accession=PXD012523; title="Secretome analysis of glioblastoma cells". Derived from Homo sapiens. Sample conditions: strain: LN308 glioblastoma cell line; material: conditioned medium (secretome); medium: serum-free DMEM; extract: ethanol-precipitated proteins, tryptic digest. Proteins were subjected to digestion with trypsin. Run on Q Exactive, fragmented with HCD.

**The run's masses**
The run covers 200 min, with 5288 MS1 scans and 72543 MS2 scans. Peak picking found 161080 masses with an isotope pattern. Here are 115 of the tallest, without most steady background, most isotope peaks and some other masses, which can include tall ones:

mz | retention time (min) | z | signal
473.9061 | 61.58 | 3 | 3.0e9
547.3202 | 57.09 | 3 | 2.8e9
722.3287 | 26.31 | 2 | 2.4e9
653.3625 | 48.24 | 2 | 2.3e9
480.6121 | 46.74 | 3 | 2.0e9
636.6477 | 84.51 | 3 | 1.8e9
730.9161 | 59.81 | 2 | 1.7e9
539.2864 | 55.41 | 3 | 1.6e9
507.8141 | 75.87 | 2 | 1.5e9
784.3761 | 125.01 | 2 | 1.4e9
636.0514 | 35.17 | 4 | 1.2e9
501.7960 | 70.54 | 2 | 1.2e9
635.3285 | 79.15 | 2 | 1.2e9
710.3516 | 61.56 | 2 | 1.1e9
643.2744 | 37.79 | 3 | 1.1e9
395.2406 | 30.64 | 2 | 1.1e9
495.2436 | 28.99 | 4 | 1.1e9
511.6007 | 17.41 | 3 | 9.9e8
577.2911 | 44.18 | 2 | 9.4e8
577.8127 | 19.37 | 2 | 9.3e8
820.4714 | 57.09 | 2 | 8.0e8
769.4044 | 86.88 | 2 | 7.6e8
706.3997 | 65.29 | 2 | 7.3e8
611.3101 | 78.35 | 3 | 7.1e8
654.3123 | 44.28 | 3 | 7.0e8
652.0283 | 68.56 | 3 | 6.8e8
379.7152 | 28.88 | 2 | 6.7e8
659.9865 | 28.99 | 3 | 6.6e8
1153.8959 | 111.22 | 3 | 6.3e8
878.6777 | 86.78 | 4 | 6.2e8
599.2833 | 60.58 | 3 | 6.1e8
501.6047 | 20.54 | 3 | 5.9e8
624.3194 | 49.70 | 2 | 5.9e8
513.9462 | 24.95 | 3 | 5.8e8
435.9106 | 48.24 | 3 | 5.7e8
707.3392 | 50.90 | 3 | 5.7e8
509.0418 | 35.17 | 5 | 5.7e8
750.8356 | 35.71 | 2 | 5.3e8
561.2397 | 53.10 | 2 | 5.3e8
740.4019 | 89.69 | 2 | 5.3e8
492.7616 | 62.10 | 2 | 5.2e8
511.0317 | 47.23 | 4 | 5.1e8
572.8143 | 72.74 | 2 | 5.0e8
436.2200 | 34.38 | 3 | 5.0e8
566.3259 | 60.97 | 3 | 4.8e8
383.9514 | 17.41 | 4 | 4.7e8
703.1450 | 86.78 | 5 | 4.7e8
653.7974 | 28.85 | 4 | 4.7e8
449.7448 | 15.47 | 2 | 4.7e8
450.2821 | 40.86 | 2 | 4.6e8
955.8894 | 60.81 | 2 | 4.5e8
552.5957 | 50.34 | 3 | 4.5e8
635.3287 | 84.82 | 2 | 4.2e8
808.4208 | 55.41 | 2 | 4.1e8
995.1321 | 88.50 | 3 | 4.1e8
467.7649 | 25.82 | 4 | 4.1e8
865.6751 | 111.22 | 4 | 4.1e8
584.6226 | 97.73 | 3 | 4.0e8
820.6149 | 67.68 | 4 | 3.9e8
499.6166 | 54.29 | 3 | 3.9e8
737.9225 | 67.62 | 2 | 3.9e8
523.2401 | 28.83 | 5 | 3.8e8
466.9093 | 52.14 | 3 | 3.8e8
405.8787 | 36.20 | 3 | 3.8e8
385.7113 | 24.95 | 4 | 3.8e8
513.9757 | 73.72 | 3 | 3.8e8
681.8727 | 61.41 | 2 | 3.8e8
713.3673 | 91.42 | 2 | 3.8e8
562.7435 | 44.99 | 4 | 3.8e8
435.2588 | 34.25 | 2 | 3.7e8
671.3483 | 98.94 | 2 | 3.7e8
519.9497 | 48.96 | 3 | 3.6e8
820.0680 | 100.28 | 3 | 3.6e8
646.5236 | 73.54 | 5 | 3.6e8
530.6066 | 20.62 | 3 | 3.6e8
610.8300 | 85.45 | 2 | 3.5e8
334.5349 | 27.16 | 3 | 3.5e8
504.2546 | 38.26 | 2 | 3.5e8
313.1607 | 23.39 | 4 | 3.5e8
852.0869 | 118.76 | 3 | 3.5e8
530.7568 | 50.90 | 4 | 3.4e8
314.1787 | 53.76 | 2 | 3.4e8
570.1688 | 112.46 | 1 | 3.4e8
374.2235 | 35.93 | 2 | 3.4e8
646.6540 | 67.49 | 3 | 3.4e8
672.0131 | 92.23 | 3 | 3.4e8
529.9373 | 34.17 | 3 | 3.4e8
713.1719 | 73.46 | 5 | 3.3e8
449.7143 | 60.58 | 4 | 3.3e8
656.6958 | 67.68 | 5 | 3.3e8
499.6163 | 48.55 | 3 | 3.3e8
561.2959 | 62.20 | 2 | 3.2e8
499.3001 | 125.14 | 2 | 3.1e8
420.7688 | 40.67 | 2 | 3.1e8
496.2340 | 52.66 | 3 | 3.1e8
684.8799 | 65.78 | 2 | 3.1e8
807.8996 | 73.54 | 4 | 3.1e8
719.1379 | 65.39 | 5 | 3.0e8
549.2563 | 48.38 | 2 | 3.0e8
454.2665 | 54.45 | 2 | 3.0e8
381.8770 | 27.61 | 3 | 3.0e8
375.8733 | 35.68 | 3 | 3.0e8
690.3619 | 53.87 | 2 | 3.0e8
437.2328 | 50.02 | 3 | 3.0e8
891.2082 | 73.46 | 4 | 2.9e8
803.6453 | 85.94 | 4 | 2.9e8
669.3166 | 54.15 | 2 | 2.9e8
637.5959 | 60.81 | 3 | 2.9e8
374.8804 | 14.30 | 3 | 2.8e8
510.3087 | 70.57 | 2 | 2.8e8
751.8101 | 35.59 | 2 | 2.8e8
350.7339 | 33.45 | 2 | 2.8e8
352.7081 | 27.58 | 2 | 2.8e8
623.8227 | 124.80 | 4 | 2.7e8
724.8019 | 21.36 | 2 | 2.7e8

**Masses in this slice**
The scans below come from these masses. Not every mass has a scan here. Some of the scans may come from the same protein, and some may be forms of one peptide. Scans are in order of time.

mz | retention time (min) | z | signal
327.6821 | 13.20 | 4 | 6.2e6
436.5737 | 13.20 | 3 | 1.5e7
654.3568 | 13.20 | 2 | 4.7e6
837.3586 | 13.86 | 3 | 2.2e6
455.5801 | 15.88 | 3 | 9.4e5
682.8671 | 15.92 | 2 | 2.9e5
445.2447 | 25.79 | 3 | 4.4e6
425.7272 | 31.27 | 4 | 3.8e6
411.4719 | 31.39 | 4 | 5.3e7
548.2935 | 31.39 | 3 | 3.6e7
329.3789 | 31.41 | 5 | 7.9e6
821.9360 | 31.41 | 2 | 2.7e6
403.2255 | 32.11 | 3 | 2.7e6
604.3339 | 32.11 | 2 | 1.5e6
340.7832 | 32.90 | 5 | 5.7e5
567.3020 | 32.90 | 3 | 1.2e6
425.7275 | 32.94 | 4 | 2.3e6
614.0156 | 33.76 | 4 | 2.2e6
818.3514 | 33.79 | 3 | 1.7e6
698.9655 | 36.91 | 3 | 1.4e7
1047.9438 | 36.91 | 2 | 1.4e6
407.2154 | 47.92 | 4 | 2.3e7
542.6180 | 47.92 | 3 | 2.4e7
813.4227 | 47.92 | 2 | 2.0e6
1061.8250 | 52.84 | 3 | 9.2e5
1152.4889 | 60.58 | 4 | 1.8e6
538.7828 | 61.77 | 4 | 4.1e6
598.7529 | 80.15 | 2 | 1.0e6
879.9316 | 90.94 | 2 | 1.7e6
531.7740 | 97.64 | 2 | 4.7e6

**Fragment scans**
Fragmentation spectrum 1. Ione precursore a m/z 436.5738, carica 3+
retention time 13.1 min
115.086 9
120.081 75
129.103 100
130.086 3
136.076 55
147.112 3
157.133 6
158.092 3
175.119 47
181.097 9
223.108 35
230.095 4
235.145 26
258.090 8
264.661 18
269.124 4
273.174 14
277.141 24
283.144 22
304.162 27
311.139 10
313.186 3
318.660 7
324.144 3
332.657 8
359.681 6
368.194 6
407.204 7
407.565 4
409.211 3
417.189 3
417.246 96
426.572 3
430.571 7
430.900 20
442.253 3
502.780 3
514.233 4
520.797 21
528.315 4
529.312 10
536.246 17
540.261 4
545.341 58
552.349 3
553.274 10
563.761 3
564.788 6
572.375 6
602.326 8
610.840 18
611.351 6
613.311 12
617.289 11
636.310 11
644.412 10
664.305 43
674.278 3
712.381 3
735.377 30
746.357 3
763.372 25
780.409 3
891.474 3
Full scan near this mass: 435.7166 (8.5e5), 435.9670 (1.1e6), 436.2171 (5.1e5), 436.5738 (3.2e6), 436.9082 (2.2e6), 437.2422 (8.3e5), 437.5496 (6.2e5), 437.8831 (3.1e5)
Candidates: {"SYREQVKIER": "high"}
From: Insulin-like growth factor-binding protein 5 (IGFBP5, P24593)
Interpreted peaks:
ion	m/z
y(1)	175.119
y(2)	304.162
y(3)	417.246
y(4)	545.341
y(4)^2	273.174
y(5)	644.412
y(8)^2	529.312
y(9)^2	610.840
y(9)^3	407.565
b(3)	407.204
b(4)	536.246
b(5)	664.305
b(5)^2	332.657
b(6)	763.372
b(7)	891.474
b(8)^2	502.780
y(1)-NH3	158.092
y(4)-NH3	528.315
y(4)-NH3^2	264.661
y(7)-H2O^2	442.253
y(8)-NH3^2	520.797
y(9)-NH3^2	602.326
b(5)-NH3^2	324.144
a(2)	223.108
a(5)	636.310
a(6)	735.377
p-H2O^3	430.571
p-NH3^3	430.900
immonium Y	136.076

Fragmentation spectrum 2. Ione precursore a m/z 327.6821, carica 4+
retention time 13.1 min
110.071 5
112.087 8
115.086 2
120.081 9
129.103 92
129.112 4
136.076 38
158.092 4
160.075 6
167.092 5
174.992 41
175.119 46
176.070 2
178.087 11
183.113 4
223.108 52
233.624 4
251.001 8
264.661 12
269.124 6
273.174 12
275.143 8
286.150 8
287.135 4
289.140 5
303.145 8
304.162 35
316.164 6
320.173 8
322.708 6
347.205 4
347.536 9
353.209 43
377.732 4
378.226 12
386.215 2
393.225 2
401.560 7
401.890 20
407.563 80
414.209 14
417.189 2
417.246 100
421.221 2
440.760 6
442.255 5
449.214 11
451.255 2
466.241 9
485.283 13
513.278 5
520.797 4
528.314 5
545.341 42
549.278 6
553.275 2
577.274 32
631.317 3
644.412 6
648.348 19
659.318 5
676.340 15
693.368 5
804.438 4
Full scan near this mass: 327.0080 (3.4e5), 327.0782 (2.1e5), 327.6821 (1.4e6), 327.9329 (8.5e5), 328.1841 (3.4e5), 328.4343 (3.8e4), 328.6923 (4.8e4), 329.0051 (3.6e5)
The same neutral mass as scan 1, in a different charge state and at about the same time. Recurring here: that scan's y(1), y(2), y(3), y(4), y(4)^2, y(5) and y(9)^3.
Candidates: {"SYREQVKIER": "high"}
From: Insulin-like growth factor-binding protein 5 (IGFBP5, P24593)
Interpreted peaks:
ion	m/z
y(1)	175.119
y(2)	304.162
y(3)	417.246
y(4)	545.341
y(4)^2	273.174
y(5)	644.412
y(5)^2	322.708
y(7)^2	451.255
y(8)^3	353.209
y(9)^3	407.563
y(1)-NH3	158.092
y(2)-H2O	286.150
y(2)-NH3	287.135
y(4)-NH3	528.314
y(4)-NH3^2	264.661
y(6)-H2O^2	377.732
y(6)-NH3^2	378.226
y(7)-H2O^2	442.255
y(8)-NH3^2	520.797
a(2)	223.108
int(YR)	320.173
int(REQ)	414.209
int(YRE)	449.214
int(REQV)	513.278
int(YREQ)	577.274
immonium R-NH3	112.087
immonium Y	136.076

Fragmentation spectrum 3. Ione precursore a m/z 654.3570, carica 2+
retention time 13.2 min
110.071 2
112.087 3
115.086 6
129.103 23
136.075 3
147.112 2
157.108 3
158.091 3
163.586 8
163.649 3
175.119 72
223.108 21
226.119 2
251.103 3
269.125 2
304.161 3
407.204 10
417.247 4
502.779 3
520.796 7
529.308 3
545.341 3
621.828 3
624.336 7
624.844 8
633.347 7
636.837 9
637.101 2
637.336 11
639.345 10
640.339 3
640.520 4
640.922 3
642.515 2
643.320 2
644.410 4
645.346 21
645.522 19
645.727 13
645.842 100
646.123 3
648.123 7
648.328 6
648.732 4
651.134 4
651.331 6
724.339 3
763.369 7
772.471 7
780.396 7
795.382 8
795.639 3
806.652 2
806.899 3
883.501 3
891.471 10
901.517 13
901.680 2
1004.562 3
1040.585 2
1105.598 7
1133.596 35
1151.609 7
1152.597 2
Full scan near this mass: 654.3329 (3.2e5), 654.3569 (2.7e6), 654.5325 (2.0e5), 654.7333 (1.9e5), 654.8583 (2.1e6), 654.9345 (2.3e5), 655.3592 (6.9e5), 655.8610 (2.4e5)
Same neutral mass as scan 1, at another charge and at about the same time. Shared peaks include that scan's b(7), b(8)^2, y(1), y(2), y(3), y(4), y(5) and y(8)^2.
Candidates: {"SYREQVKIER": "high"}
From: Insulin-like growth factor-binding protein 5 (IGFBP5, P24593)
Interpreted peaks:
ion	m/z
y(1)	175.119
y(2)	304.161
y(3)	417.247
y(4)	545.341
y(5)	644.410
y(6)	772.471
y(7)	901.517
y(8)^2	529.308
b(2)	251.103
b(3)	407.204
b(6)	763.369
b(7)	891.471
b(8)	1004.562
b(8)^2	502.779
b(9)	1133.596
y(1)-H2O	157.108
y(1)-NH3	158.091
y(7)-H2O	883.501
y(8)-NH3	1040.585
y(8)-NH3^2	520.796
a(2)	223.108
a(9)	1105.598
p-H2O^2	645.346
p-NH3^2	645.842
immonium R-NH3	112.087
immonium Y	136.075

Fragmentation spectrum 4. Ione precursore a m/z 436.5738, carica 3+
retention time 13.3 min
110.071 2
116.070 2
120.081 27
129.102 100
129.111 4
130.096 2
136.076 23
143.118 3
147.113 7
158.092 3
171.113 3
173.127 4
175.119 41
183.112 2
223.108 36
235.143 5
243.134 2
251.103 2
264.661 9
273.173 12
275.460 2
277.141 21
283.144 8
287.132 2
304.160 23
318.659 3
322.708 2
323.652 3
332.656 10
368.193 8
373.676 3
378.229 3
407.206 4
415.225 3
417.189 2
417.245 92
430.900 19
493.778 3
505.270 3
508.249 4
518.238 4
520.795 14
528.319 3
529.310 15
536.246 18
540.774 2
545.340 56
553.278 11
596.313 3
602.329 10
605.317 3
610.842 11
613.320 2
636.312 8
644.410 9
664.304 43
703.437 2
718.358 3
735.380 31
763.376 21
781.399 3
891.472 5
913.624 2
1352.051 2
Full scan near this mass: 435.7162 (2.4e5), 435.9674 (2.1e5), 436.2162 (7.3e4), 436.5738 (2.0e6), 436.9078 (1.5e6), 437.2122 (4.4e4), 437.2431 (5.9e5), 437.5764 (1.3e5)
Same precursor as scan 1 and at about the same time. The peaks in common include that scan's y(1), y(2), y(3), y(4), y(4)^2, y(5), y(8)^2 and y(9)^2.
Candidates: {"SYREQVKIER": "high"}
From: Insulin-like growth factor-binding protein 5 (IGFBP5, P24593)
Interpreted peaks:
ion	m/z
y(1)	175.119
y(2)	304.160
y(3)	417.245
y(4)	545.340
y(4)^2	273.173
y(5)	644.410
y(5)^2	322.708
y(8)^2	529.310
y(9)^2	610.842
b(2)	251.103
b(3)	407.206
b(4)	536.246
b(5)	664.304
b(5)^2	332.656
b(6)	763.376
b(7)	891.472
y(1)-NH3	158.092
y(2)-NH3	287.132
y(4)-NH3	528.319
y(4)-NH3^2	264.661
y(6)-NH3^2	378.229
y(8)-NH3^2	520.795
y(9)-NH3^2	602.329
b(4)-H2O	518.238
b(5)-H2O^2	323.652
b(6)-NH3^2	373.676
b(8)-H2O^2	493.778
a(2)	223.108
a(4)	508.249
a(5)	636.312
a(6)	735.380
p-NH3^3	430.900
int(IE)	243.134
immonium Y	136.076

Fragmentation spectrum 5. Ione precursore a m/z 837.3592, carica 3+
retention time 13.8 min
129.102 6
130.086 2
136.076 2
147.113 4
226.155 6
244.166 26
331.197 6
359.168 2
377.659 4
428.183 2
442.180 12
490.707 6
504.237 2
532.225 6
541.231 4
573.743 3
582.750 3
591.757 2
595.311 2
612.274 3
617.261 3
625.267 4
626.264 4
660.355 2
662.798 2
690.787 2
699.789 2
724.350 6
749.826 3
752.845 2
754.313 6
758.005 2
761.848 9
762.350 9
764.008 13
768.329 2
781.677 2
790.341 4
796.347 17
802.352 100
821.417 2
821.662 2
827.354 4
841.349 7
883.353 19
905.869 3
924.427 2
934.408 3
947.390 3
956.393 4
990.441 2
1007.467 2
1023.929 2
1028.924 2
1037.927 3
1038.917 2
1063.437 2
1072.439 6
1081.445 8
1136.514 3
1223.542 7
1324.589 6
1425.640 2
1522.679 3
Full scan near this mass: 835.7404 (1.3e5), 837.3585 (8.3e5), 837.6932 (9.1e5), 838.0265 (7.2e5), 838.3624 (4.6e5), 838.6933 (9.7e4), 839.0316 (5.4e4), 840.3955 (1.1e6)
Candidates: unknown

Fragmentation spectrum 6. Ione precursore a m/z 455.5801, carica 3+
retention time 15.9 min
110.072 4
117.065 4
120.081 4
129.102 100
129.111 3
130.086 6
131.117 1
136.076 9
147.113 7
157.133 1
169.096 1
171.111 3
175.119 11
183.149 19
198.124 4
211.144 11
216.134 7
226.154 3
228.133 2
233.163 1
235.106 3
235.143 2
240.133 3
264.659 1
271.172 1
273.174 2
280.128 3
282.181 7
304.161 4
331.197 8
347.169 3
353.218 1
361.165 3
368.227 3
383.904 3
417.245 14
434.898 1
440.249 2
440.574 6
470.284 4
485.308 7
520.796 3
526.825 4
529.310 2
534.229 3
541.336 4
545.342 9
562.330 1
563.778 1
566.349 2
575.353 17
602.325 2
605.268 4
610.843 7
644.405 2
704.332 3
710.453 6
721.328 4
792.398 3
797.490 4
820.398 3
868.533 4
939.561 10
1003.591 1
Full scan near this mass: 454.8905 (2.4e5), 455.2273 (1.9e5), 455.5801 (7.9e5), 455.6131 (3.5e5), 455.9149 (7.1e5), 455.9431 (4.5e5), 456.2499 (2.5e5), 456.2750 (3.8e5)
Relative to scan 1, this peptide measures about 57.02 Da heavier. Shared peaks include scan 1's y(1), y(2), y(3), y(4), y(4)^2, y(5), y(8)^2 and y(9)^2. Moved by the same mass, divided by the ion's charge: that scan's b(5) to 721.328, b(5)^2 to 361.165, b(6) to 820.398.
Candidates: {"[Carbamidomethyl]-SYREQVKIER": "fairly high"}
From: Insulin-like growth factor-binding protein 5 (IGFBP5, P24593)
Interpreted peaks:
ion	m/z
y(1)	175.119
y(2)	304.161
y(3)	417.245
y(4)	545.342
y(4)^2	273.174
y(5)	644.405
y(8)^2	529.310
y(9)^2	610.843
b(5)	721.328
b(5)^2	361.165
b(6)	820.398
y(4)-NH3^2	264.659
y(8)-NH3^2	520.796
y(9)-NH3^2	602.325
a(1)	117.065
a(2)	280.128
a(6)	792.398
immonium Y	136.076

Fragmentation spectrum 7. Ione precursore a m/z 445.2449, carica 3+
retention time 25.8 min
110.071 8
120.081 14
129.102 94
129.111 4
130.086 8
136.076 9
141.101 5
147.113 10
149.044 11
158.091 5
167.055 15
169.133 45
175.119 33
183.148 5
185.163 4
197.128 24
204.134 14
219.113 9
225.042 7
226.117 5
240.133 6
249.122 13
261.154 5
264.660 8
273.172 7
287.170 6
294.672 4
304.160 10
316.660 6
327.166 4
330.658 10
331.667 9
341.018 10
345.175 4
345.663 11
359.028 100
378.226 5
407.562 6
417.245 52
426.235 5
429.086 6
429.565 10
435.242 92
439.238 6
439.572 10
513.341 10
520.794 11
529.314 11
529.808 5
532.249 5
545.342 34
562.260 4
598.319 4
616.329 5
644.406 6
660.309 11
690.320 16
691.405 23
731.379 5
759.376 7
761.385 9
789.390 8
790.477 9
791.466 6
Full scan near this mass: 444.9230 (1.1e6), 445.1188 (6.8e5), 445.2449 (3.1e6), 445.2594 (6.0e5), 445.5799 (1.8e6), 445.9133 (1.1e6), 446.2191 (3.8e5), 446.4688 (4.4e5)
Against scan 1, this peptide measures about 26.01 Da heavier. The peaks in common include scan 1's y(1), y(2), y(3), y(4), y(4)^2, y(5), y(8)^2 and y(9)^3. Moved by the same mass, divided by the ion's charge: scan 1's b(4) to 562.260, b(5) to 690.320, b(5)^2 to 345.663, b(6) to 789.390.
Candidates: {"[Delta:H(2)C(2)]-SYREQVKIER": "medium"}
From: Insulin-like growth factor-binding protein 5 (IGFBP5, P24593), if the peptide is right
Interpreted peaks:
ion	m/z
y(1)	175.119
y(2)	304.160
y(3)	417.245
y(4)	545.342
y(4)^2	273.172
y(5)	644.406
y(8)^2	529.314
y(9)^3	407.562
b(4)	562.260
b(5)	690.320
b(5)^2	345.663
b(6)	789.390
y(1)-NH3	158.091
y(4)-NH3^2	264.660
y(6)-NH3^2	378.226
y(8)-NH3^2	520.794
a(2)	249.122
p-H2O^3	439.238
p-NH3^3	439.572
immonium Y	136.076

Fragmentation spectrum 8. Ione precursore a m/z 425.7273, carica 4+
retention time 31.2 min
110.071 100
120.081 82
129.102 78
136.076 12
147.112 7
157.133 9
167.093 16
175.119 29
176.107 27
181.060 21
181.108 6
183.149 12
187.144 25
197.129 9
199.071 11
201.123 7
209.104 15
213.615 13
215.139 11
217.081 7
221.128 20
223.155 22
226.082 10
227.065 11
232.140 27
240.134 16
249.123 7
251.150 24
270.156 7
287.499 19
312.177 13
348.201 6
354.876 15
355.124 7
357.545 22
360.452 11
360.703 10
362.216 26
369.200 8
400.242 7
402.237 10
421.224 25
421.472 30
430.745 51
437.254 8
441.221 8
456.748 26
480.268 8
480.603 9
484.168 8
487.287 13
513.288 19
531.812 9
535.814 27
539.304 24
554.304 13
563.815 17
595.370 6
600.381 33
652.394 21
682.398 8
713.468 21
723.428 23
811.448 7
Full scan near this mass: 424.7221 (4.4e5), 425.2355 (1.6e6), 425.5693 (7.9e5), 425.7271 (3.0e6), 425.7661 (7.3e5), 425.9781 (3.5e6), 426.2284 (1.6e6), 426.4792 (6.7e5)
Candidates: {"QDEEKPLHALLH[Carbamidomethyl]GR": "medium"}
From: Insulin-like growth factor-binding protein 5 (IGFBP5, P24593), if the peptide is right
Interpreted peaks:
ion	m/z
y(1)	175.119
y(2)	232.140
y(3)^2	213.615
y(4)	539.304
y(4)^2	270.156
y(5)	652.394
y(6)	723.428
y(6)^2	362.216
y(7)^2	430.745
y(7)^3	287.499
y(8)^2	487.287
y(9)^2	535.814
y(9)^3	357.545
y(10)^3	400.242
b(2)-H2O	226.082
b(2)-NH3	227.065
b(3)-H2O	355.124
b(4)-H2O	484.168
p-H2O^4	421.224
p-NH3^4	421.472
int(HA-CO)	181.108
int(HA)	209.104
int(LH-CO)	223.155
int(LH)	251.150
int(PLH)	348.201
immonium H	110.071

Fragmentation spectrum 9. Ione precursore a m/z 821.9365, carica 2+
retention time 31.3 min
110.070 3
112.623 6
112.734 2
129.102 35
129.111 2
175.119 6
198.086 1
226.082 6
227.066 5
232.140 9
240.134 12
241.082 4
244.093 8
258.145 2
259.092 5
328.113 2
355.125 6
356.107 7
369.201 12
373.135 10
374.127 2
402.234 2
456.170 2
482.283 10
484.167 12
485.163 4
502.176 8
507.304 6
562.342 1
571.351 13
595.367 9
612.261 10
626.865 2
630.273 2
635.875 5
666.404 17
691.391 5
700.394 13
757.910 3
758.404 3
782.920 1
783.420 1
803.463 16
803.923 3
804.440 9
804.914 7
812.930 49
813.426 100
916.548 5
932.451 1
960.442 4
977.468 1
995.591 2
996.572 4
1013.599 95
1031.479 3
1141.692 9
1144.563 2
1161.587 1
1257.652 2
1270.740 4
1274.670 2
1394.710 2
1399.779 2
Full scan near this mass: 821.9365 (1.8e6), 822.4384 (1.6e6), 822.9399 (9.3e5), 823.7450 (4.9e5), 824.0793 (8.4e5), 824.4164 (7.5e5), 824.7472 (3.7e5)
Candidates: {"QDEEKPLHALLHGR": "high"}
From: Insulin-like growth factor-binding protein 5 (IGFBP5, P24593)
Interpreted peaks:
ion	m/z
y(1)	175.119
y(2)	232.140
y(3)	369.201
y(4)	482.283
y(5)	595.367
y(6)	666.404
y(7)	803.463
y(7)^2	402.234
y(8)	916.548
y(9)	1013.599
y(9)^2	507.304
y(10)	1141.692
y(10)^2	571.351
y(11)	1270.740
y(11)^2	635.875
y(12)	1399.779
y(12)^2	700.394
y(13)^2	757.910
b(2)	244.093
b(3)	373.135
b(4)	502.176
b(5)	630.273
b(8)	977.468
b(10)	1161.587
b(11)	1274.670
y(9)-NH3	996.572
y(11)-H2O^2	626.865
y(12)-H2O^2	691.391
b(2)-H2O	226.082
b(2)-NH3	227.066
b(3)-H2O	355.125
b(3)-NH3	356.107
b(4)-H2O	484.167
b(5)-H2O	612.261
b(8)-NH3	960.442
b(9)-NH3	1031.479
b(10)-NH3	1144.563
b(11)-NH3	1257.652
b(12)-NH3	1394.710
p-H2O^2	812.930
p-NH3^2	813.426
int(EK-H2O)	240.134
int(EE-H2O)	241.082
int(EK)	258.145
int(EE)	259.092
immonium H	110.070

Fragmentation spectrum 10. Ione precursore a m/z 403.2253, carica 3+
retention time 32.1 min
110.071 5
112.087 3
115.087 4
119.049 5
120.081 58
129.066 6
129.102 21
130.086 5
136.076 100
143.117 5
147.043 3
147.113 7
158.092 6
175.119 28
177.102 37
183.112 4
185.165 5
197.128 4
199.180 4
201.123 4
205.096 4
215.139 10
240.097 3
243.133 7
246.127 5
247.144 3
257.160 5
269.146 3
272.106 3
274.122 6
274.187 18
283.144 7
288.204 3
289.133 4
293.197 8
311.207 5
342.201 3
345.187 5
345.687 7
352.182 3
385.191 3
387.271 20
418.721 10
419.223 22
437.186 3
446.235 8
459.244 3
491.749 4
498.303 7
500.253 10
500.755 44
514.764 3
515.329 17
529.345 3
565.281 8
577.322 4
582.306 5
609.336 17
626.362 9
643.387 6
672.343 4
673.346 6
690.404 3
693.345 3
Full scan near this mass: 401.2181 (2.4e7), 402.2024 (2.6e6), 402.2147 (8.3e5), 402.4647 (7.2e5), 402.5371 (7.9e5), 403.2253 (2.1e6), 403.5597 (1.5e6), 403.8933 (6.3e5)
Candidates: {"KC[Carbamidomethyl]IYQQLVR": "high"}
From: Endothelin-1 (EDN1, P05305)
Interpreted peaks:
ion	m/z
y(1)	175.119
y(2)	274.187
y(3)	387.271
y(4)	515.329
y(5)	643.387
b(2)	289.133
b(4)	565.281
b(4)^2	283.144
b(5)	693.345
y(1)-NH3	158.092
y(2)-NH3	257.160
y(4)-NH3	498.303
y(5)-NH3	626.362
b(2)-NH3	272.106
b(3)-NH3	385.191
int(C[Carbamidomethyl]IY)	437.186
immonium R-NH3	112.087
immonium Y	136.076

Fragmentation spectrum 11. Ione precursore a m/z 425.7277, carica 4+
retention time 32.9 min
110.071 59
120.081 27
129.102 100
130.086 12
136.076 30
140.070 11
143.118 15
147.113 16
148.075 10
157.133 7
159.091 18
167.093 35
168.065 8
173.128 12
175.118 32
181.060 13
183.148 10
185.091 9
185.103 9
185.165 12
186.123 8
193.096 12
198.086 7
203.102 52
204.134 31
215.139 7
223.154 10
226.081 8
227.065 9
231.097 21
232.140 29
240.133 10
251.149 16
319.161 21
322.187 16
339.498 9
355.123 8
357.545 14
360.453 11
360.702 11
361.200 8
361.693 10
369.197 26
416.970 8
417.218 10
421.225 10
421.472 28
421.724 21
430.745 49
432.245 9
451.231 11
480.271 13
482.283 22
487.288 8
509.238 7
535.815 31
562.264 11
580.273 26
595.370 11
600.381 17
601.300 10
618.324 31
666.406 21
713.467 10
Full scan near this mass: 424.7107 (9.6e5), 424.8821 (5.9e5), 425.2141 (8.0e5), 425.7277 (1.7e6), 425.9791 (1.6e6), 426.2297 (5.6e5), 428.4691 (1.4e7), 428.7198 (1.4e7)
Against scan 9, this peptide measures about 57.02 Da heavier. Recurring here: scan 9's y(1), y(2), y(3), y(4), y(5) and y(6). Shifted by that mass, divided by the ion's charge: that scan's y(7)^2 to 430.745, y(9)^2 to 535.815.
Candidates: {"QDEEKPLH[Carbamidomethyl]ALLHGR": "fairly high"}
From: Insulin-like growth factor-binding protein 5 (IGFBP5, P24593)
Interpreted peaks:
ion	m/z
y(1)	175.118
y(2)	232.140
y(3)	369.197
y(3)^2	185.103
y(4)	482.283
y(5)	595.370
y(6)	666.406
y(7)^2	430.745
y(8)^2	487.288
y(9)^2	535.815
y(9)^3	357.545
b(2)-H2O	226.081
b(2)-NH3	227.065
b(3)-H2O	355.123
b(8)-NH3^2	509.238
b(10)-NH3^2	601.300
p-H2O^4	421.225
p-NH3^4	421.472
immonium H	110.071
p-NH3^4 isotope	421.724

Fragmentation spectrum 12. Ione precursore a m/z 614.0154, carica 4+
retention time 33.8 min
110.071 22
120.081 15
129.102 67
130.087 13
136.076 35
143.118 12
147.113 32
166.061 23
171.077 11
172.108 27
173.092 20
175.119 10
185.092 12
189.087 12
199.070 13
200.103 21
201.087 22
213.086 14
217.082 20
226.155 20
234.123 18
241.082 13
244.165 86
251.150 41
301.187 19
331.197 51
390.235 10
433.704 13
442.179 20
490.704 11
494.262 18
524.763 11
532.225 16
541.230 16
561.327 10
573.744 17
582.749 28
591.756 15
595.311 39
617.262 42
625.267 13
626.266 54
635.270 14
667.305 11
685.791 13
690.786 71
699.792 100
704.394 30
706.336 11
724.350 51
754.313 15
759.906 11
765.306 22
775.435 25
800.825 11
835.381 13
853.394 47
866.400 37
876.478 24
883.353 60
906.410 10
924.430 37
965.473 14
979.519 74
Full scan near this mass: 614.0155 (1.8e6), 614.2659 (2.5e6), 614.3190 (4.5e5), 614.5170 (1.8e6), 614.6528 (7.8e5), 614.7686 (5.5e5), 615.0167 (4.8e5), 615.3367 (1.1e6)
Candidates: {"DSREHEEPTTSEMAEETYSPK": "high"}
From: Insulin-like growth factor-binding protein 5 (IGFBP5, P24593)
Interpreted peaks:
ion	m/z
y(1)	147.113
y(2)	244.165
y(3)	331.197
y(4)	494.262
y(5)	595.311
y(6)	724.350
y(7)	853.394
y(8)	924.430
b(5)	625.267
b(6)	754.313
b(7)	883.353
b(7)^2	442.179
b(8)^2	490.704
b(9)^2	541.230
b(10)^2	591.756
b(11)^2	635.270
b(12)^2	699.792
b(13)^2	765.306
b(14)^2	800.825
y(1)-H2O	129.102
y(1)-NH3	130.087
y(2)-H2O	226.155
y(6)-H2O	706.336
y(7)-H2O	835.381
b(9)-H2O^2	532.225
b(10)-H2O^2	582.749
b(11)-H2O^2	626.266
b(12)-H2O^2	690.786
int(TS-H2O)	171.077
int(AE-CO)	173.092
int(SP)	185.092
int(TS)	189.087
int(SE-H2O)	199.070
int(AE)	201.087
int(SE)	217.082
immonium H	110.071
immonium Y	136.076

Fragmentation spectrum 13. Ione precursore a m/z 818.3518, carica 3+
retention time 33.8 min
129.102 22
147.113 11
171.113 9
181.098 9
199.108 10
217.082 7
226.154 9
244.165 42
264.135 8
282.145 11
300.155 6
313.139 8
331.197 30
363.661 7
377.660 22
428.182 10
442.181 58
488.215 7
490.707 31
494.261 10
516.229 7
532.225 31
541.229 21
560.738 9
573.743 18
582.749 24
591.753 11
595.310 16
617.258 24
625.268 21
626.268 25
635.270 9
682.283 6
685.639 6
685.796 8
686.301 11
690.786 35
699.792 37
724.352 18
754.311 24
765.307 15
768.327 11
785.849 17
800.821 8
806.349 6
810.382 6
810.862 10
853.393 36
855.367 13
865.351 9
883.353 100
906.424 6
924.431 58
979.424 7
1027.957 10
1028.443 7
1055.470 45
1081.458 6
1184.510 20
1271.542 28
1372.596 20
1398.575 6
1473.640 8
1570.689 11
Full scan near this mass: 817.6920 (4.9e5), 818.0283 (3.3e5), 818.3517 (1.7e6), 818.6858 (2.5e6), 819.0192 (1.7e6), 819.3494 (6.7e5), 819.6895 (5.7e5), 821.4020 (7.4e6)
The same neutral mass as scan 12, at another charge and at about the same time. Shared peaks include that scan's y(1), y(2), y(3), y(4), y(5), y(6), y(7) and y(8).
Candidates: {"DSREHEEPTTSEMAEETYSPK": "high"}
From: Insulin-like growth factor-binding protein 5 (IGFBP5, P24593)
Interpreted peaks:
ion	m/z
y(1)	147.113
y(2)	244.165
y(3)	331.197
y(4)	494.261
y(5)	595.310
y(6)	724.352
y(7)	853.393
y(8)	924.431
y(9)	1055.470
y(10)	1184.510
y(11)	1271.542
y(12)	1372.596
y(13)	1473.640
y(14)	1570.689
y(14)^2	785.849
b(4)	488.215
b(5)	625.268
b(5)^2	313.139
b(6)	754.311
b(6)^2	377.660
b(7)	883.353
b(7)^2	442.181
b(8)^2	490.707
b(9)	1081.458
b(9)^2	541.229
b(10)^2	591.753
b(11)^2	635.270
b(12)	1398.575
b(12)^2	699.792
b(13)^2	765.307
b(15)^2	865.351
y(1)-H2O	129.102
y(2)-H2O	226.154
y(8)-H2O	906.424
b(9)-H2O^2	532.225
b(10)-H2O^2	582.749
b(11)-H2O^2	626.268
b(12)-H2O^2	690.786
int(PT-CO)	171.113
int(PT-H2O)	181.098
int(PT)	199.108
int(SE)	217.082
int(PTT-H2O)	282.145
int(PTT)	300.155
int(PTTSE)	516.229

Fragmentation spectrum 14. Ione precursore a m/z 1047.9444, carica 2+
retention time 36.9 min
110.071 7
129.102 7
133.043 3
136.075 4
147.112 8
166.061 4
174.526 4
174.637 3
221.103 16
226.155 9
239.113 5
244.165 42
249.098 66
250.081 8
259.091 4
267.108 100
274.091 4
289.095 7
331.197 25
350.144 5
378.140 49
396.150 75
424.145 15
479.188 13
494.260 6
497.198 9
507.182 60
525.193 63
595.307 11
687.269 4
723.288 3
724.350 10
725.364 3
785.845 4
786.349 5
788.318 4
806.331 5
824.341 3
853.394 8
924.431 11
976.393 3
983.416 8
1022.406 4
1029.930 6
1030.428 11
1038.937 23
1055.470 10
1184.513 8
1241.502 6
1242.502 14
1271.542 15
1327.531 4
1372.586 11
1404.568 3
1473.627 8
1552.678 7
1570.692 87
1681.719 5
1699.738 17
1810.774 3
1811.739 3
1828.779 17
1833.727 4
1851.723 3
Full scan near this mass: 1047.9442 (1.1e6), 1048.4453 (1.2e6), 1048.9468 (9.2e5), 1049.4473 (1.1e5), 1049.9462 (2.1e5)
Compared with scan 12, the neutral mass is about 358.16 Da lighter. The peaks in common include scan 12's y(1), y(2), y(3), y(4), y(5), y(6), y(7) and y(8). Shifted by that mass: that scan's b(5) to 267.108 (b(2) here), b(6) to 396.150 (b(3) here), b(7) to 525.193 (b(4) here).
Candidates: {"EHEEPTTSEMAEETYSPK": "high"}
From: Insulin-like growth factor-binding protein 5 (IGFBP5, P24593)
Interpreted peaks:
ion	m/z
y(1)	147.112
y(2)	244.165
y(3)	331.197
y(4)	494.260
y(5)	595.307
y(6)	724.350
y(7)	853.394
y(8)	924.431
y(9)	1055.470
y(10)	1184.513
y(11)	1271.542
y(12)	1372.586
y(13)	1473.627
y(14)	1570.692
y(14)^2	785.845
y(15)	1699.738
y(16)	1828.779
y(17)^2	983.416
b(2)	267.108
b(3)	396.150
b(4)	525.193
b(6)	723.288
b(7)	824.341
b(11)	1242.502
b(16)	1851.723
y(1)-H2O	129.102
y(2)-H2O	226.155
y(14)-H2O	1552.678
y(15)-H2O	1681.719
y(16)-H2O	1810.774
y(16)-NH3	1811.739
b(2)-H2O	249.098
b(3)-H2O	378.140
b(4)-H2O	507.182
b(7)-H2O	806.331
b(9)-H2O	1022.406
a(2)	239.113
a(4)	497.198
p-H2O^2	1038.937
int(EE)	259.091
immonium H	110.071
immonium Y	136.075
y(14)^2 isotope	786.349

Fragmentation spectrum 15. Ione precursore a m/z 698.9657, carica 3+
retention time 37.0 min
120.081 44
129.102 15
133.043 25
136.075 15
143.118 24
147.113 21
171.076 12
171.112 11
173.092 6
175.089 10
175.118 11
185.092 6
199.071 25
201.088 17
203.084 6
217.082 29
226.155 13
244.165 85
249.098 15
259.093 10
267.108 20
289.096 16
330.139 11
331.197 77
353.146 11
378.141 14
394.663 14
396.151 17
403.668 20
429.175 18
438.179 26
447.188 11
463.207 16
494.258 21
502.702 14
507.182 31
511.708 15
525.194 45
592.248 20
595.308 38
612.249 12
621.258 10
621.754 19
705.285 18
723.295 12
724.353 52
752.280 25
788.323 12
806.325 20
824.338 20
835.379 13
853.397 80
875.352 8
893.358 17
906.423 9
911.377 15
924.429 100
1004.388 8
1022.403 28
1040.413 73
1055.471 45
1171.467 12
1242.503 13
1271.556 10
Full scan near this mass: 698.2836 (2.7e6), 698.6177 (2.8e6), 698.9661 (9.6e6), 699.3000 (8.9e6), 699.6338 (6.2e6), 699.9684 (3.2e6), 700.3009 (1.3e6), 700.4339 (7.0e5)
The same neutral mass as scan 14, in a different charge state and at about the same time. Recurring here: scan 14's y(3), y(4), y(5), y(6), y(7), y(8), y(9) and y(11).
Candidates: {"EHEEPTTSEMAEETYSPK": "high"}
From: Insulin-like growth factor-binding protein 5 (IGFBP5, P24593)
Interpreted peaks:
ion	m/z
y(1)	147.113
y(2)	244.165
y(3)	331.197
y(4)	494.258
y(5)	595.308
y(6)	724.353
y(7)	853.397
y(8)	924.429
y(9)	1055.471
y(11)	1271.556
b(2)	267.108
b(3)	396.151
b(4)	525.194
b(6)	723.295
b(7)	824.338
b(8)	911.377
b(9)	1040.413
b(10)	1171.467
b(11)	1242.503
b(11)^2	621.754
y(1)-H2O	129.102
y(2)-H2O	226.155
y(7)-H2O	835.379
y(8)-H2O	906.423
b(2)-H2O	249.098
b(3)-H2O	378.141
b(4)-H2O	507.182
b(6)-H2O	705.285
b(6)-H2O^2	353.146
b(7)-H2O	806.325
b(7)-H2O^2	403.668
b(8)-H2O	893.358
b(8)-H2O^2	447.188
b(9)-H2O	1022.403
b(9)-H2O^2	511.708
int(AE-CO)	173.092
int(MA-CO)	175.089
int(SP)	185.092
int(SE-H2O)	199.071
int(AE)	201.088
int(MA)	203.084
int(SE)	217.082
int(EE)	259.093
immonium Y	136.075

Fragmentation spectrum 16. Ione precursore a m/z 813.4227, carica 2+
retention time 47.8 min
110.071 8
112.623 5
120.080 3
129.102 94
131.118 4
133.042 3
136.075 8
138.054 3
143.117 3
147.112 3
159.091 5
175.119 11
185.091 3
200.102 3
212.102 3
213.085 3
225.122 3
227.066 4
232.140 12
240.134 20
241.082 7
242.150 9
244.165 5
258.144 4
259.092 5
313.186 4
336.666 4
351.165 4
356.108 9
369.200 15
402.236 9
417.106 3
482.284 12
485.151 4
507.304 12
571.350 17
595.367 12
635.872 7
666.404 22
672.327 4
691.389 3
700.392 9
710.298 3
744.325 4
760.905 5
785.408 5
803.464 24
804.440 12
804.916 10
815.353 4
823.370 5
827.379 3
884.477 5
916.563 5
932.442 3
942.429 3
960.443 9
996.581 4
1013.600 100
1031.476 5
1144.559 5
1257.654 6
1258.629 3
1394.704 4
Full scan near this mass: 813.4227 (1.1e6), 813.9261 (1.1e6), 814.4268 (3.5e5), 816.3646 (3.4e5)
Against scan 9, this peptide measures about 17.03 Da lighter. Recurring here: that scan's y(6), y(7), y(7)^2, y(9), y(9)^2, y(10)^2, y(11)^2 and y(12)^2. Shifted by that mass: that scan's b(2) to 227.066, b(3) to 356.108, b(4) to 485.151, b(8) to 960.443, b(10) to 1144.559.
Candidates: {"[Gln->pyro-Glu]-QDEEKPLHALLHGR": "high"}
From: Insulin-like growth factor-binding protein 5 (IGFBP5, P24593)
Interpreted peaks:
ion	m/z
y(1)	175.119
y(2)	232.140
y(3)	369.200
y(4)	482.284
y(5)	595.367
y(6)	666.404
y(7)	803.464
y(7)^2	402.236
y(9)	1013.600
y(9)^2	507.304
y(10)^2	571.350
y(11)^2	635.872
y(12)^2	700.392
b(2)	227.066
b(3)	356.108
b(4)	485.151
b(6)	710.298
b(8)	960.443
b(9)	1031.476
b(10)	1144.559
b(11)	1257.654
b(12)	1394.704
y(9)-NH3	996.581
y(12)-H2O^2	691.389
b(8)-H2O	942.429
a(8)	932.442
p-NH3^2	804.916
int(EK-H2O)	240.134
int(EE-H2O)	241.082
int(EK)	258.144
int(EE)	259.092
immonium H	110.071

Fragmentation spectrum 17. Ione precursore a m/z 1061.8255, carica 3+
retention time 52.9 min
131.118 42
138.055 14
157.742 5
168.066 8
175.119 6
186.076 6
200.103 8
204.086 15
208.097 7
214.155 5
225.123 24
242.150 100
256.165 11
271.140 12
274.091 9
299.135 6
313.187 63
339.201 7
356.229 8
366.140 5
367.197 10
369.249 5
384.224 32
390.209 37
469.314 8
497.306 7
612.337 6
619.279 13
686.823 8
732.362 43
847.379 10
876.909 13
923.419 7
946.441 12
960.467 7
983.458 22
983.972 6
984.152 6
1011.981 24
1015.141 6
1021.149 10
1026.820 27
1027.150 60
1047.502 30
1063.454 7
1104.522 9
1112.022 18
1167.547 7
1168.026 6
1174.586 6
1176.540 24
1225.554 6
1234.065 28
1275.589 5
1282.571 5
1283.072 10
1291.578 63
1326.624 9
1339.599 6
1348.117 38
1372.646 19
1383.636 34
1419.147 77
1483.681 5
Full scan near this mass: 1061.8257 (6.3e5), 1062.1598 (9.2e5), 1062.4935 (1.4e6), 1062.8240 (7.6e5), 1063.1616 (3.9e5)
Candidates: {"LQAALDDEEAGGRPAM[Carbamidomethyl]EPGNGSLDLGGDSAGR": "very low", "LQAALDDEE[Carbamidomethyl]AGGRPAMEPGNGSLDLGGDSAGR": "very low", "LQAALDDE[Carbamidomethyl]EAGGRPAMEPGNGSLDLGGDSAGR": "very low", "LQAALDDEEAGGRPAME[Carbamidomethyl]PGNGSLDLGGDSAGR": "very low"}
The doubt is over which residue is modified.
From: Heterogeneous nuclear ribonucleoprotein U (HNRNPU, Q00839), if the peptide is right
Interpreted peaks (top candidate):
ion	m/z
y(1)	175.119
y(4)	390.209
y(7)	619.279
y(8)	732.362
y(9)	847.379
y(10)	960.467
y(11)	1047.502
y(12)	1104.522
y(14)	1275.589
y(15)	1372.646
y(15)^2	686.823
b(2)	242.150
b(3)	313.187
b(4)	384.224
b(5)	497.306
b(6)	612.337
b(13)	1326.624
b(19)^2	983.458
y(16)-H2O	1483.681
b(2)-NH3	225.123
b(4)-NH3	367.197
a(2)	214.155
a(4)	356.229
a(5)	469.314
int(QA)	200.103
int(AAL)	256.165
int(QAA)	271.140

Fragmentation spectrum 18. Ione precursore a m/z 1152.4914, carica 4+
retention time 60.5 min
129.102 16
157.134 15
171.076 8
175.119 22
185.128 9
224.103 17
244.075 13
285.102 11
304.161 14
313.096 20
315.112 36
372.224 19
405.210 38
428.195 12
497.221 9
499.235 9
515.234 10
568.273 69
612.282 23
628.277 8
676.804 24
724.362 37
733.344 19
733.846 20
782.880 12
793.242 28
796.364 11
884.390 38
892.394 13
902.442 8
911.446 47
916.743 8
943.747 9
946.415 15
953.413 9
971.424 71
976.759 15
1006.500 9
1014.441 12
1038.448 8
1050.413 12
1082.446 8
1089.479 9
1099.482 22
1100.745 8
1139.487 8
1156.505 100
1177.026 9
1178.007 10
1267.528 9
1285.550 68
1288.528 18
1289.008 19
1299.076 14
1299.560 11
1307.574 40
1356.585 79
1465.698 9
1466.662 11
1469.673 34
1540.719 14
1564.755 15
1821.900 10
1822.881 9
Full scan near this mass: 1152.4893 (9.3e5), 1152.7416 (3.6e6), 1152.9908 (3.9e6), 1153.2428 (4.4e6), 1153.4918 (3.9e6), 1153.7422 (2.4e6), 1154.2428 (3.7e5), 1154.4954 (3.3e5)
Candidates: {"ALSMC[Carbamidomethyl]PPSPLGC[Carbamidomethyl]ELVK[Glutaryl]EPGC[Carbamidomethyl]GC[Carbamidomethyl]C[Carbamidomethyl]MTC[Carbamidomethyl]ALAEGQSC[Carbamidomethyl]GVYTER": "very low"}
From: Insulin-like growth factor-binding protein 5 (IGFBP5, P24593), if the peptide is right
Interpreted peaks:
ion	m/z
y(1)	175.119
y(2)	304.161
y(3)	405.210
y(4)	568.273
y(6)	724.362
y(7)	884.390
y(8)	971.424
y(9)	1099.482
y(10)	1156.505
y(11)	1285.550
y(12)	1356.585
y(13)	1469.673
y(14)	1540.719
b(2)	185.128
y(8)-H2O	953.413
y(10)-NH3	1139.487
y(11)-H2O	1267.528
y(16)-H2O^2	892.394
a(2)	157.134
int(PGC[Carbamidomethyl])	315.112
int(PLGC[Carbamidomethyl])	428.195
int(PSPLGC[Carbamidomethyl])	612.282

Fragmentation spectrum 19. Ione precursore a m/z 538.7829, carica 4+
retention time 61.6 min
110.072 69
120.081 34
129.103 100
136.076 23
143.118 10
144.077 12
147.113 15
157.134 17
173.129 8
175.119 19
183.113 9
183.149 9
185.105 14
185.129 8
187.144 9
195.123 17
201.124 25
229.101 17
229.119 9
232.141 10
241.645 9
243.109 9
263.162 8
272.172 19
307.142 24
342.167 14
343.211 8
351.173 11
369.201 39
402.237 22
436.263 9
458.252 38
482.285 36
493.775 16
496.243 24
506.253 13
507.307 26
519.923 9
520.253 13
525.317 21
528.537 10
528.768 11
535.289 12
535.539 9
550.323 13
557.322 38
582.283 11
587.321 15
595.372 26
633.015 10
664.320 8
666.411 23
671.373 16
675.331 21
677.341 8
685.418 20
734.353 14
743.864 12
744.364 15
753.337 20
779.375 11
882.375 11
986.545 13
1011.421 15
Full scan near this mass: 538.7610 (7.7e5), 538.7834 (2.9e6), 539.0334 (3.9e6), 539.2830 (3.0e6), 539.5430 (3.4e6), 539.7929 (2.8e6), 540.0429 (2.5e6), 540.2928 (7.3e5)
Against scan 11, the neutral mass is about 452.22 Da heavier. The peaks in common include that scan's y(1), y(2), y(3), y(3)^2, y(4), y(5) and y(6).
Candidates: {"C[Carbamidomethyl]LPRQ[Ammonia-loss]DEEKPLHALLHGR": "medium"}
From: Insulin-like growth factor-binding protein 5 (IGFBP5, P24593), if the peptide is right
Interpreted peaks:
ion	m/z
y(1)	175.119
y(2)	232.141
y(3)	369.201
y(3)^2	185.105
y(4)	482.285
y(4)^2	241.645
y(5)	595.372
y(6)	666.411
y(7)^2	402.237
y(9)^2	507.307
b(6)	753.337
b(7)	882.375
b(8)	1011.421
b(11)^2	675.331
b(12)^2	743.864
b(12)^3	496.243
b(13)^2	779.375
b(13)^3	519.923
immonium H	110.072
b(13)^3 isotope	520.253
b(12)^2 isotope	744.364

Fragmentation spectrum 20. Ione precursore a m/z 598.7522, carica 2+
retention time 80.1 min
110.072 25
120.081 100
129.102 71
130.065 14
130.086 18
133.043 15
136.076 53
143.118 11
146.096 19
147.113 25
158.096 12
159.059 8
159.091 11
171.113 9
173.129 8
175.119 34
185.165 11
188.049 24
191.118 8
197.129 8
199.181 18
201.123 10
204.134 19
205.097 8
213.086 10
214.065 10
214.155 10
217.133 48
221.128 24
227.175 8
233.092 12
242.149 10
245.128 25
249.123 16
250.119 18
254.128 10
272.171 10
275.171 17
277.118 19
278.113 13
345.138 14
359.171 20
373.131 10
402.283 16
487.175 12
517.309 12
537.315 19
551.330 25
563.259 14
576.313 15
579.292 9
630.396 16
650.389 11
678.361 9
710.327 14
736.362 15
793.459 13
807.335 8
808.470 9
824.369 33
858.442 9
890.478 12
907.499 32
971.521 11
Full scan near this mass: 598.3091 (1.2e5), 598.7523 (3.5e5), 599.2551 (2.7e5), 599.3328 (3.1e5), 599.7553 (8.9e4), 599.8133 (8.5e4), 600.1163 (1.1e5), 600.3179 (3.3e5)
Candidates: {"[Delta:H(2)C(2)]-C[Carbamidomethyl]WNFC[Carbamidomethyl]QAGK": "fairly high"}
From: Endothelin-1 (EDN1, P05305)
Interpreted peaks:
ion	m/z
y(1)	147.113
y(2)	204.134
y(3)	275.171
y(5)	563.259
y(6)	710.327
y(7)	824.369
b(2)	373.131
b(3)	487.175
y(1)-H2O	129.102
y(1)-NH3	130.086
a(1)	159.059
a(2)	345.138
immonium F	120.081
immonium C(cam)	133.043
immonium W	159.091

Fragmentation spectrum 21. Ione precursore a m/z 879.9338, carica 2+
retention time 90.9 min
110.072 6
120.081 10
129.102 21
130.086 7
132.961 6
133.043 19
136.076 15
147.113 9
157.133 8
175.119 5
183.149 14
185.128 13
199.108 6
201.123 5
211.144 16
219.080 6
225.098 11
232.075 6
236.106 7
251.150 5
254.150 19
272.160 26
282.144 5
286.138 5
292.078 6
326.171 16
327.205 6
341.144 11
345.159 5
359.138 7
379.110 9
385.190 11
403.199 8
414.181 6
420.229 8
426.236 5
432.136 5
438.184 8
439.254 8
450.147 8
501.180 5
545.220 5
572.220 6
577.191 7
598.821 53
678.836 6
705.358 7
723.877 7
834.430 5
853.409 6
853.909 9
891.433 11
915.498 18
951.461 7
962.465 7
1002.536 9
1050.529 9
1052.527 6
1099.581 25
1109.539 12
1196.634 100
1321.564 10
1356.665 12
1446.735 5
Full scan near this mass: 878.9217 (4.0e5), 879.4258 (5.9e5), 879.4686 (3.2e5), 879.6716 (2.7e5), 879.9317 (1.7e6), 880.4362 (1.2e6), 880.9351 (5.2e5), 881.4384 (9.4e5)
Candidates: {"ALSMC[Carbamidomethyl]PPSPLGC[Carbamidomethyl]ELVK": "high"}
From: Insulin-like growth factor-binding protein 5 (IGFBP5, P24593)
Interpreted peaks:
ion	m/z
y(1)	147.113
y(6)	705.358
y(8)	915.498
y(9)	1002.536
y(10)	1099.581
y(11)	1196.634
y(11)^2	598.821
y(12)	1356.665
y(12)^2	678.836
b(2)	185.128
b(3)	272.160
b(4)	403.199
y(1)-H2O	129.102
y(1)-NH3	130.086
b(3)-H2O	254.150
b(4)-H2O	385.190
b(5)-H2O	545.220
a(2)	157.133
int(PL-CO)	183.149
int(LS)	201.123
int(PL)	211.144
int(SM)	219.080
int(PPS)	282.144
int(MC[Carbamidomethyl])	292.078
int(SMC[Carbamidomethyl])	379.110
immonium C(cam)	133.043

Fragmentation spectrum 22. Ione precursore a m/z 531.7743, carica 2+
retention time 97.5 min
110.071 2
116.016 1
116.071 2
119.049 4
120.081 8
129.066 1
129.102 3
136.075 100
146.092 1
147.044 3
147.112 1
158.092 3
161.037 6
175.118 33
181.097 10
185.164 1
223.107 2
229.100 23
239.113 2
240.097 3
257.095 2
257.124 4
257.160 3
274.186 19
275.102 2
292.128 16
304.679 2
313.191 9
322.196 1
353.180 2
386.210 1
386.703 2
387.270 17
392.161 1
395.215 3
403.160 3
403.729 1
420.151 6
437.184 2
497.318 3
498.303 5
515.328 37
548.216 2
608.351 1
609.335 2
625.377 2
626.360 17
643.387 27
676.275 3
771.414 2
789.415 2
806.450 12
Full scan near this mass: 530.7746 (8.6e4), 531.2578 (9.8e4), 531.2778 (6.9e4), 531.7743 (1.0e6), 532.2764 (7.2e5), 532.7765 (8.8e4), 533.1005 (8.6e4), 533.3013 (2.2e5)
Candidates: no confident match

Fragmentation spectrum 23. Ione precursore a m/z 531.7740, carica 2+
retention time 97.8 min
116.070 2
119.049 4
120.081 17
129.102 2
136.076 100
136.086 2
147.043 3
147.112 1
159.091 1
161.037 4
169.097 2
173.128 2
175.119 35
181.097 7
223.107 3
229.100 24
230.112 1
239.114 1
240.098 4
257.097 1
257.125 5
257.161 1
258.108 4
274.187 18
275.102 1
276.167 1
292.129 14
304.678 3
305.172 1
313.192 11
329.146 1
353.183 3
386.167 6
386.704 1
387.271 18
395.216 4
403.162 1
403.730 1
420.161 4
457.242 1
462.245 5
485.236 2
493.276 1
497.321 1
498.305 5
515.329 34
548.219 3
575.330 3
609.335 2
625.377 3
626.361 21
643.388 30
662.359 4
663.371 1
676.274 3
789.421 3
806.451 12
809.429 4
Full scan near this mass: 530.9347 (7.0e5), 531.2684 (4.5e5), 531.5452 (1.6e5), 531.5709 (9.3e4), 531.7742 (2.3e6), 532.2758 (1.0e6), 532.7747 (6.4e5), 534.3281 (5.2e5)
Relative to scan 10, the neutral mass is about 145.12 Da lighter. Shared peaks include that scan's y(1), y(2), y(3), y(4) and y(5). Shifted by that mass: that scan's b(4) to 420.161 (b(3) here), b(5) to 548.219 (b(4) here).
Candidates: {"C[Pyro-carbamidomethyl]IYQQLVR": "medium"}
From: Endothelin-1 (EDN1, P05305), if the peptide is right
Interpreted peaks:
ion	m/z
y(1)	175.119
y(2)	274.187
y(3)	387.271
y(4)	515.329
y(5)	643.388
y(6)	806.451
y(6)^2	403.730
b(2)	257.097
b(3)	420.161
b(4)	548.219
b(5)	676.274
y(2)-NH3	257.161
y(4)-H2O	497.321
y(4)-NH3	498.305
y(5)-NH3	626.361
y(6)-NH3	789.421
y(6)-NH3^2	395.216
a(2)	229.100
int(QQ)	257.125
int(YQ)	292.129
immonium Y	136.076

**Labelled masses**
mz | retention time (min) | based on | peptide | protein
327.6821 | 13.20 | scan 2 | SYREQVKIER | IGFBP5
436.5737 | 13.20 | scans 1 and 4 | SYREQVKIER | IGFBP5
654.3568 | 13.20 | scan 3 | SYREQVKIER | IGFBP5
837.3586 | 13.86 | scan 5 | unknown | -
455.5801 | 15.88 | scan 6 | [Carbamidomethyl]-SYREQVKIER | IGFBP5
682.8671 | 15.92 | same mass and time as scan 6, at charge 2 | [Carbamidomethyl]-SYREQVKIER | IGFBP5
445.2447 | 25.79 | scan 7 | [Delta:H(2)C(2)]-SYREQVKIER (uncertain) | IGFBP5, if the peptide is right
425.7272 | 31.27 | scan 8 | QDEEKPLHALLH[Carbamidomethyl]GR (uncertain) | IGFBP5, if the peptide is right
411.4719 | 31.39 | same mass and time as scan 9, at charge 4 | QDEEKPLHALLHGR | IGFBP5
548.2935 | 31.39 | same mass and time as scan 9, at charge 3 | QDEEKPLHALLHGR | IGFBP5
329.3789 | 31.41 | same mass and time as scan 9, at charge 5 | QDEEKPLHALLHGR | IGFBP5
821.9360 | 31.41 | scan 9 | QDEEKPLHALLHGR | IGFBP5
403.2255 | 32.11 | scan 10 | KC[Carbamidomethyl]IYQQLVR | EDN1
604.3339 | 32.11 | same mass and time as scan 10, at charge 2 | KC[Carbamidomethyl]IYQQLVR | EDN1
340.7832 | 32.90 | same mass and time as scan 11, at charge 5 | QDEEKPLH[Carbamidomethyl]ALLHGR | IGFBP5
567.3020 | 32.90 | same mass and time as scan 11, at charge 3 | QDEEKPLH[Carbamidomethyl]ALLHGR | IGFBP5
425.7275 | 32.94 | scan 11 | QDEEKPLH[Carbamidomethyl]ALLHGR | IGFBP5
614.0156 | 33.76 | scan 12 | DSREHEEPTTSEMAEETYSPK | IGFBP5
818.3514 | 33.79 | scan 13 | DSREHEEPTTSEMAEETYSPK | IGFBP5
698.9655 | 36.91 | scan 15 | EHEEPTTSEMAEETYSPK | IGFBP5
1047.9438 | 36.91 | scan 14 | EHEEPTTSEMAEETYSPK | IGFBP5
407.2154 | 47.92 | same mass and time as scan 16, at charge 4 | [Gln->pyro-Glu]-QDEEKPLHALLHGR | IGFBP5
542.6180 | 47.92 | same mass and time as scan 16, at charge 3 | [Gln->pyro-Glu]-QDEEKPLHALLHGR | IGFBP5
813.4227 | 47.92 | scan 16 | [Gln->pyro-Glu]-QDEEKPLHALLHGR | IGFBP5
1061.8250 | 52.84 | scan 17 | LQAALDDEEAGGRPAM[Carbamidomethyl]EPGNGSLDLGGDSAGR (only a guess) | HNRNPU, if the peptide is right
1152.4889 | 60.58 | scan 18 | ALSMC[Carbamidomethyl]PPSPLGC[Carbamidomethyl]ELVK[Glutaryl]EPGC[Carbamidomethyl]GC[Carbamidomethyl]C[Carbamidomethyl]MTC[Carbamidomethyl]ALAEGQSC[Carbamidomethyl]GVYTER (only a guess) | IGFBP5, if the peptide is right
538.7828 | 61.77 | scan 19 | C[Carbamidomethyl]LPRQ[Ammonia-loss]DEEKPLHALLHGR (uncertain) | IGFBP5, if the peptide is right
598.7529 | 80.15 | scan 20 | [Delta:H(2)C(2)]-C[Carbamidomethyl]WNFC[Carbamidomethyl]QAGK | EDN1
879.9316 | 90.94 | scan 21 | ALSMC[Carbamidomethyl]PPSPLGC[Carbamidomethyl]ELVK | IGFBP5
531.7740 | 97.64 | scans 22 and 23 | C[Pyro-carbamidomethyl]IYQQLVR (uncertain) | EDN1, if the peptide is right

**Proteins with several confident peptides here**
- Scans 1, 2, 3, 4, 6, 9, 11, 12, 13, 14, 15, 16 and 21: 5 peptides of Insulin-like growth factor-binding protein 5 (IGFBP5, P24593). These scans cover residues 34-49, 84-97 and 105-135 of its 272 residues. Scans 7, 8, 18 and 19 may belong here too.
- Scans 10 and 20: 2 peptides of Endothelin-1 (EDN1, P05305). These scans cover residues 119-127 and 154-162 of its 212 residues. Scan 23 may belong here too.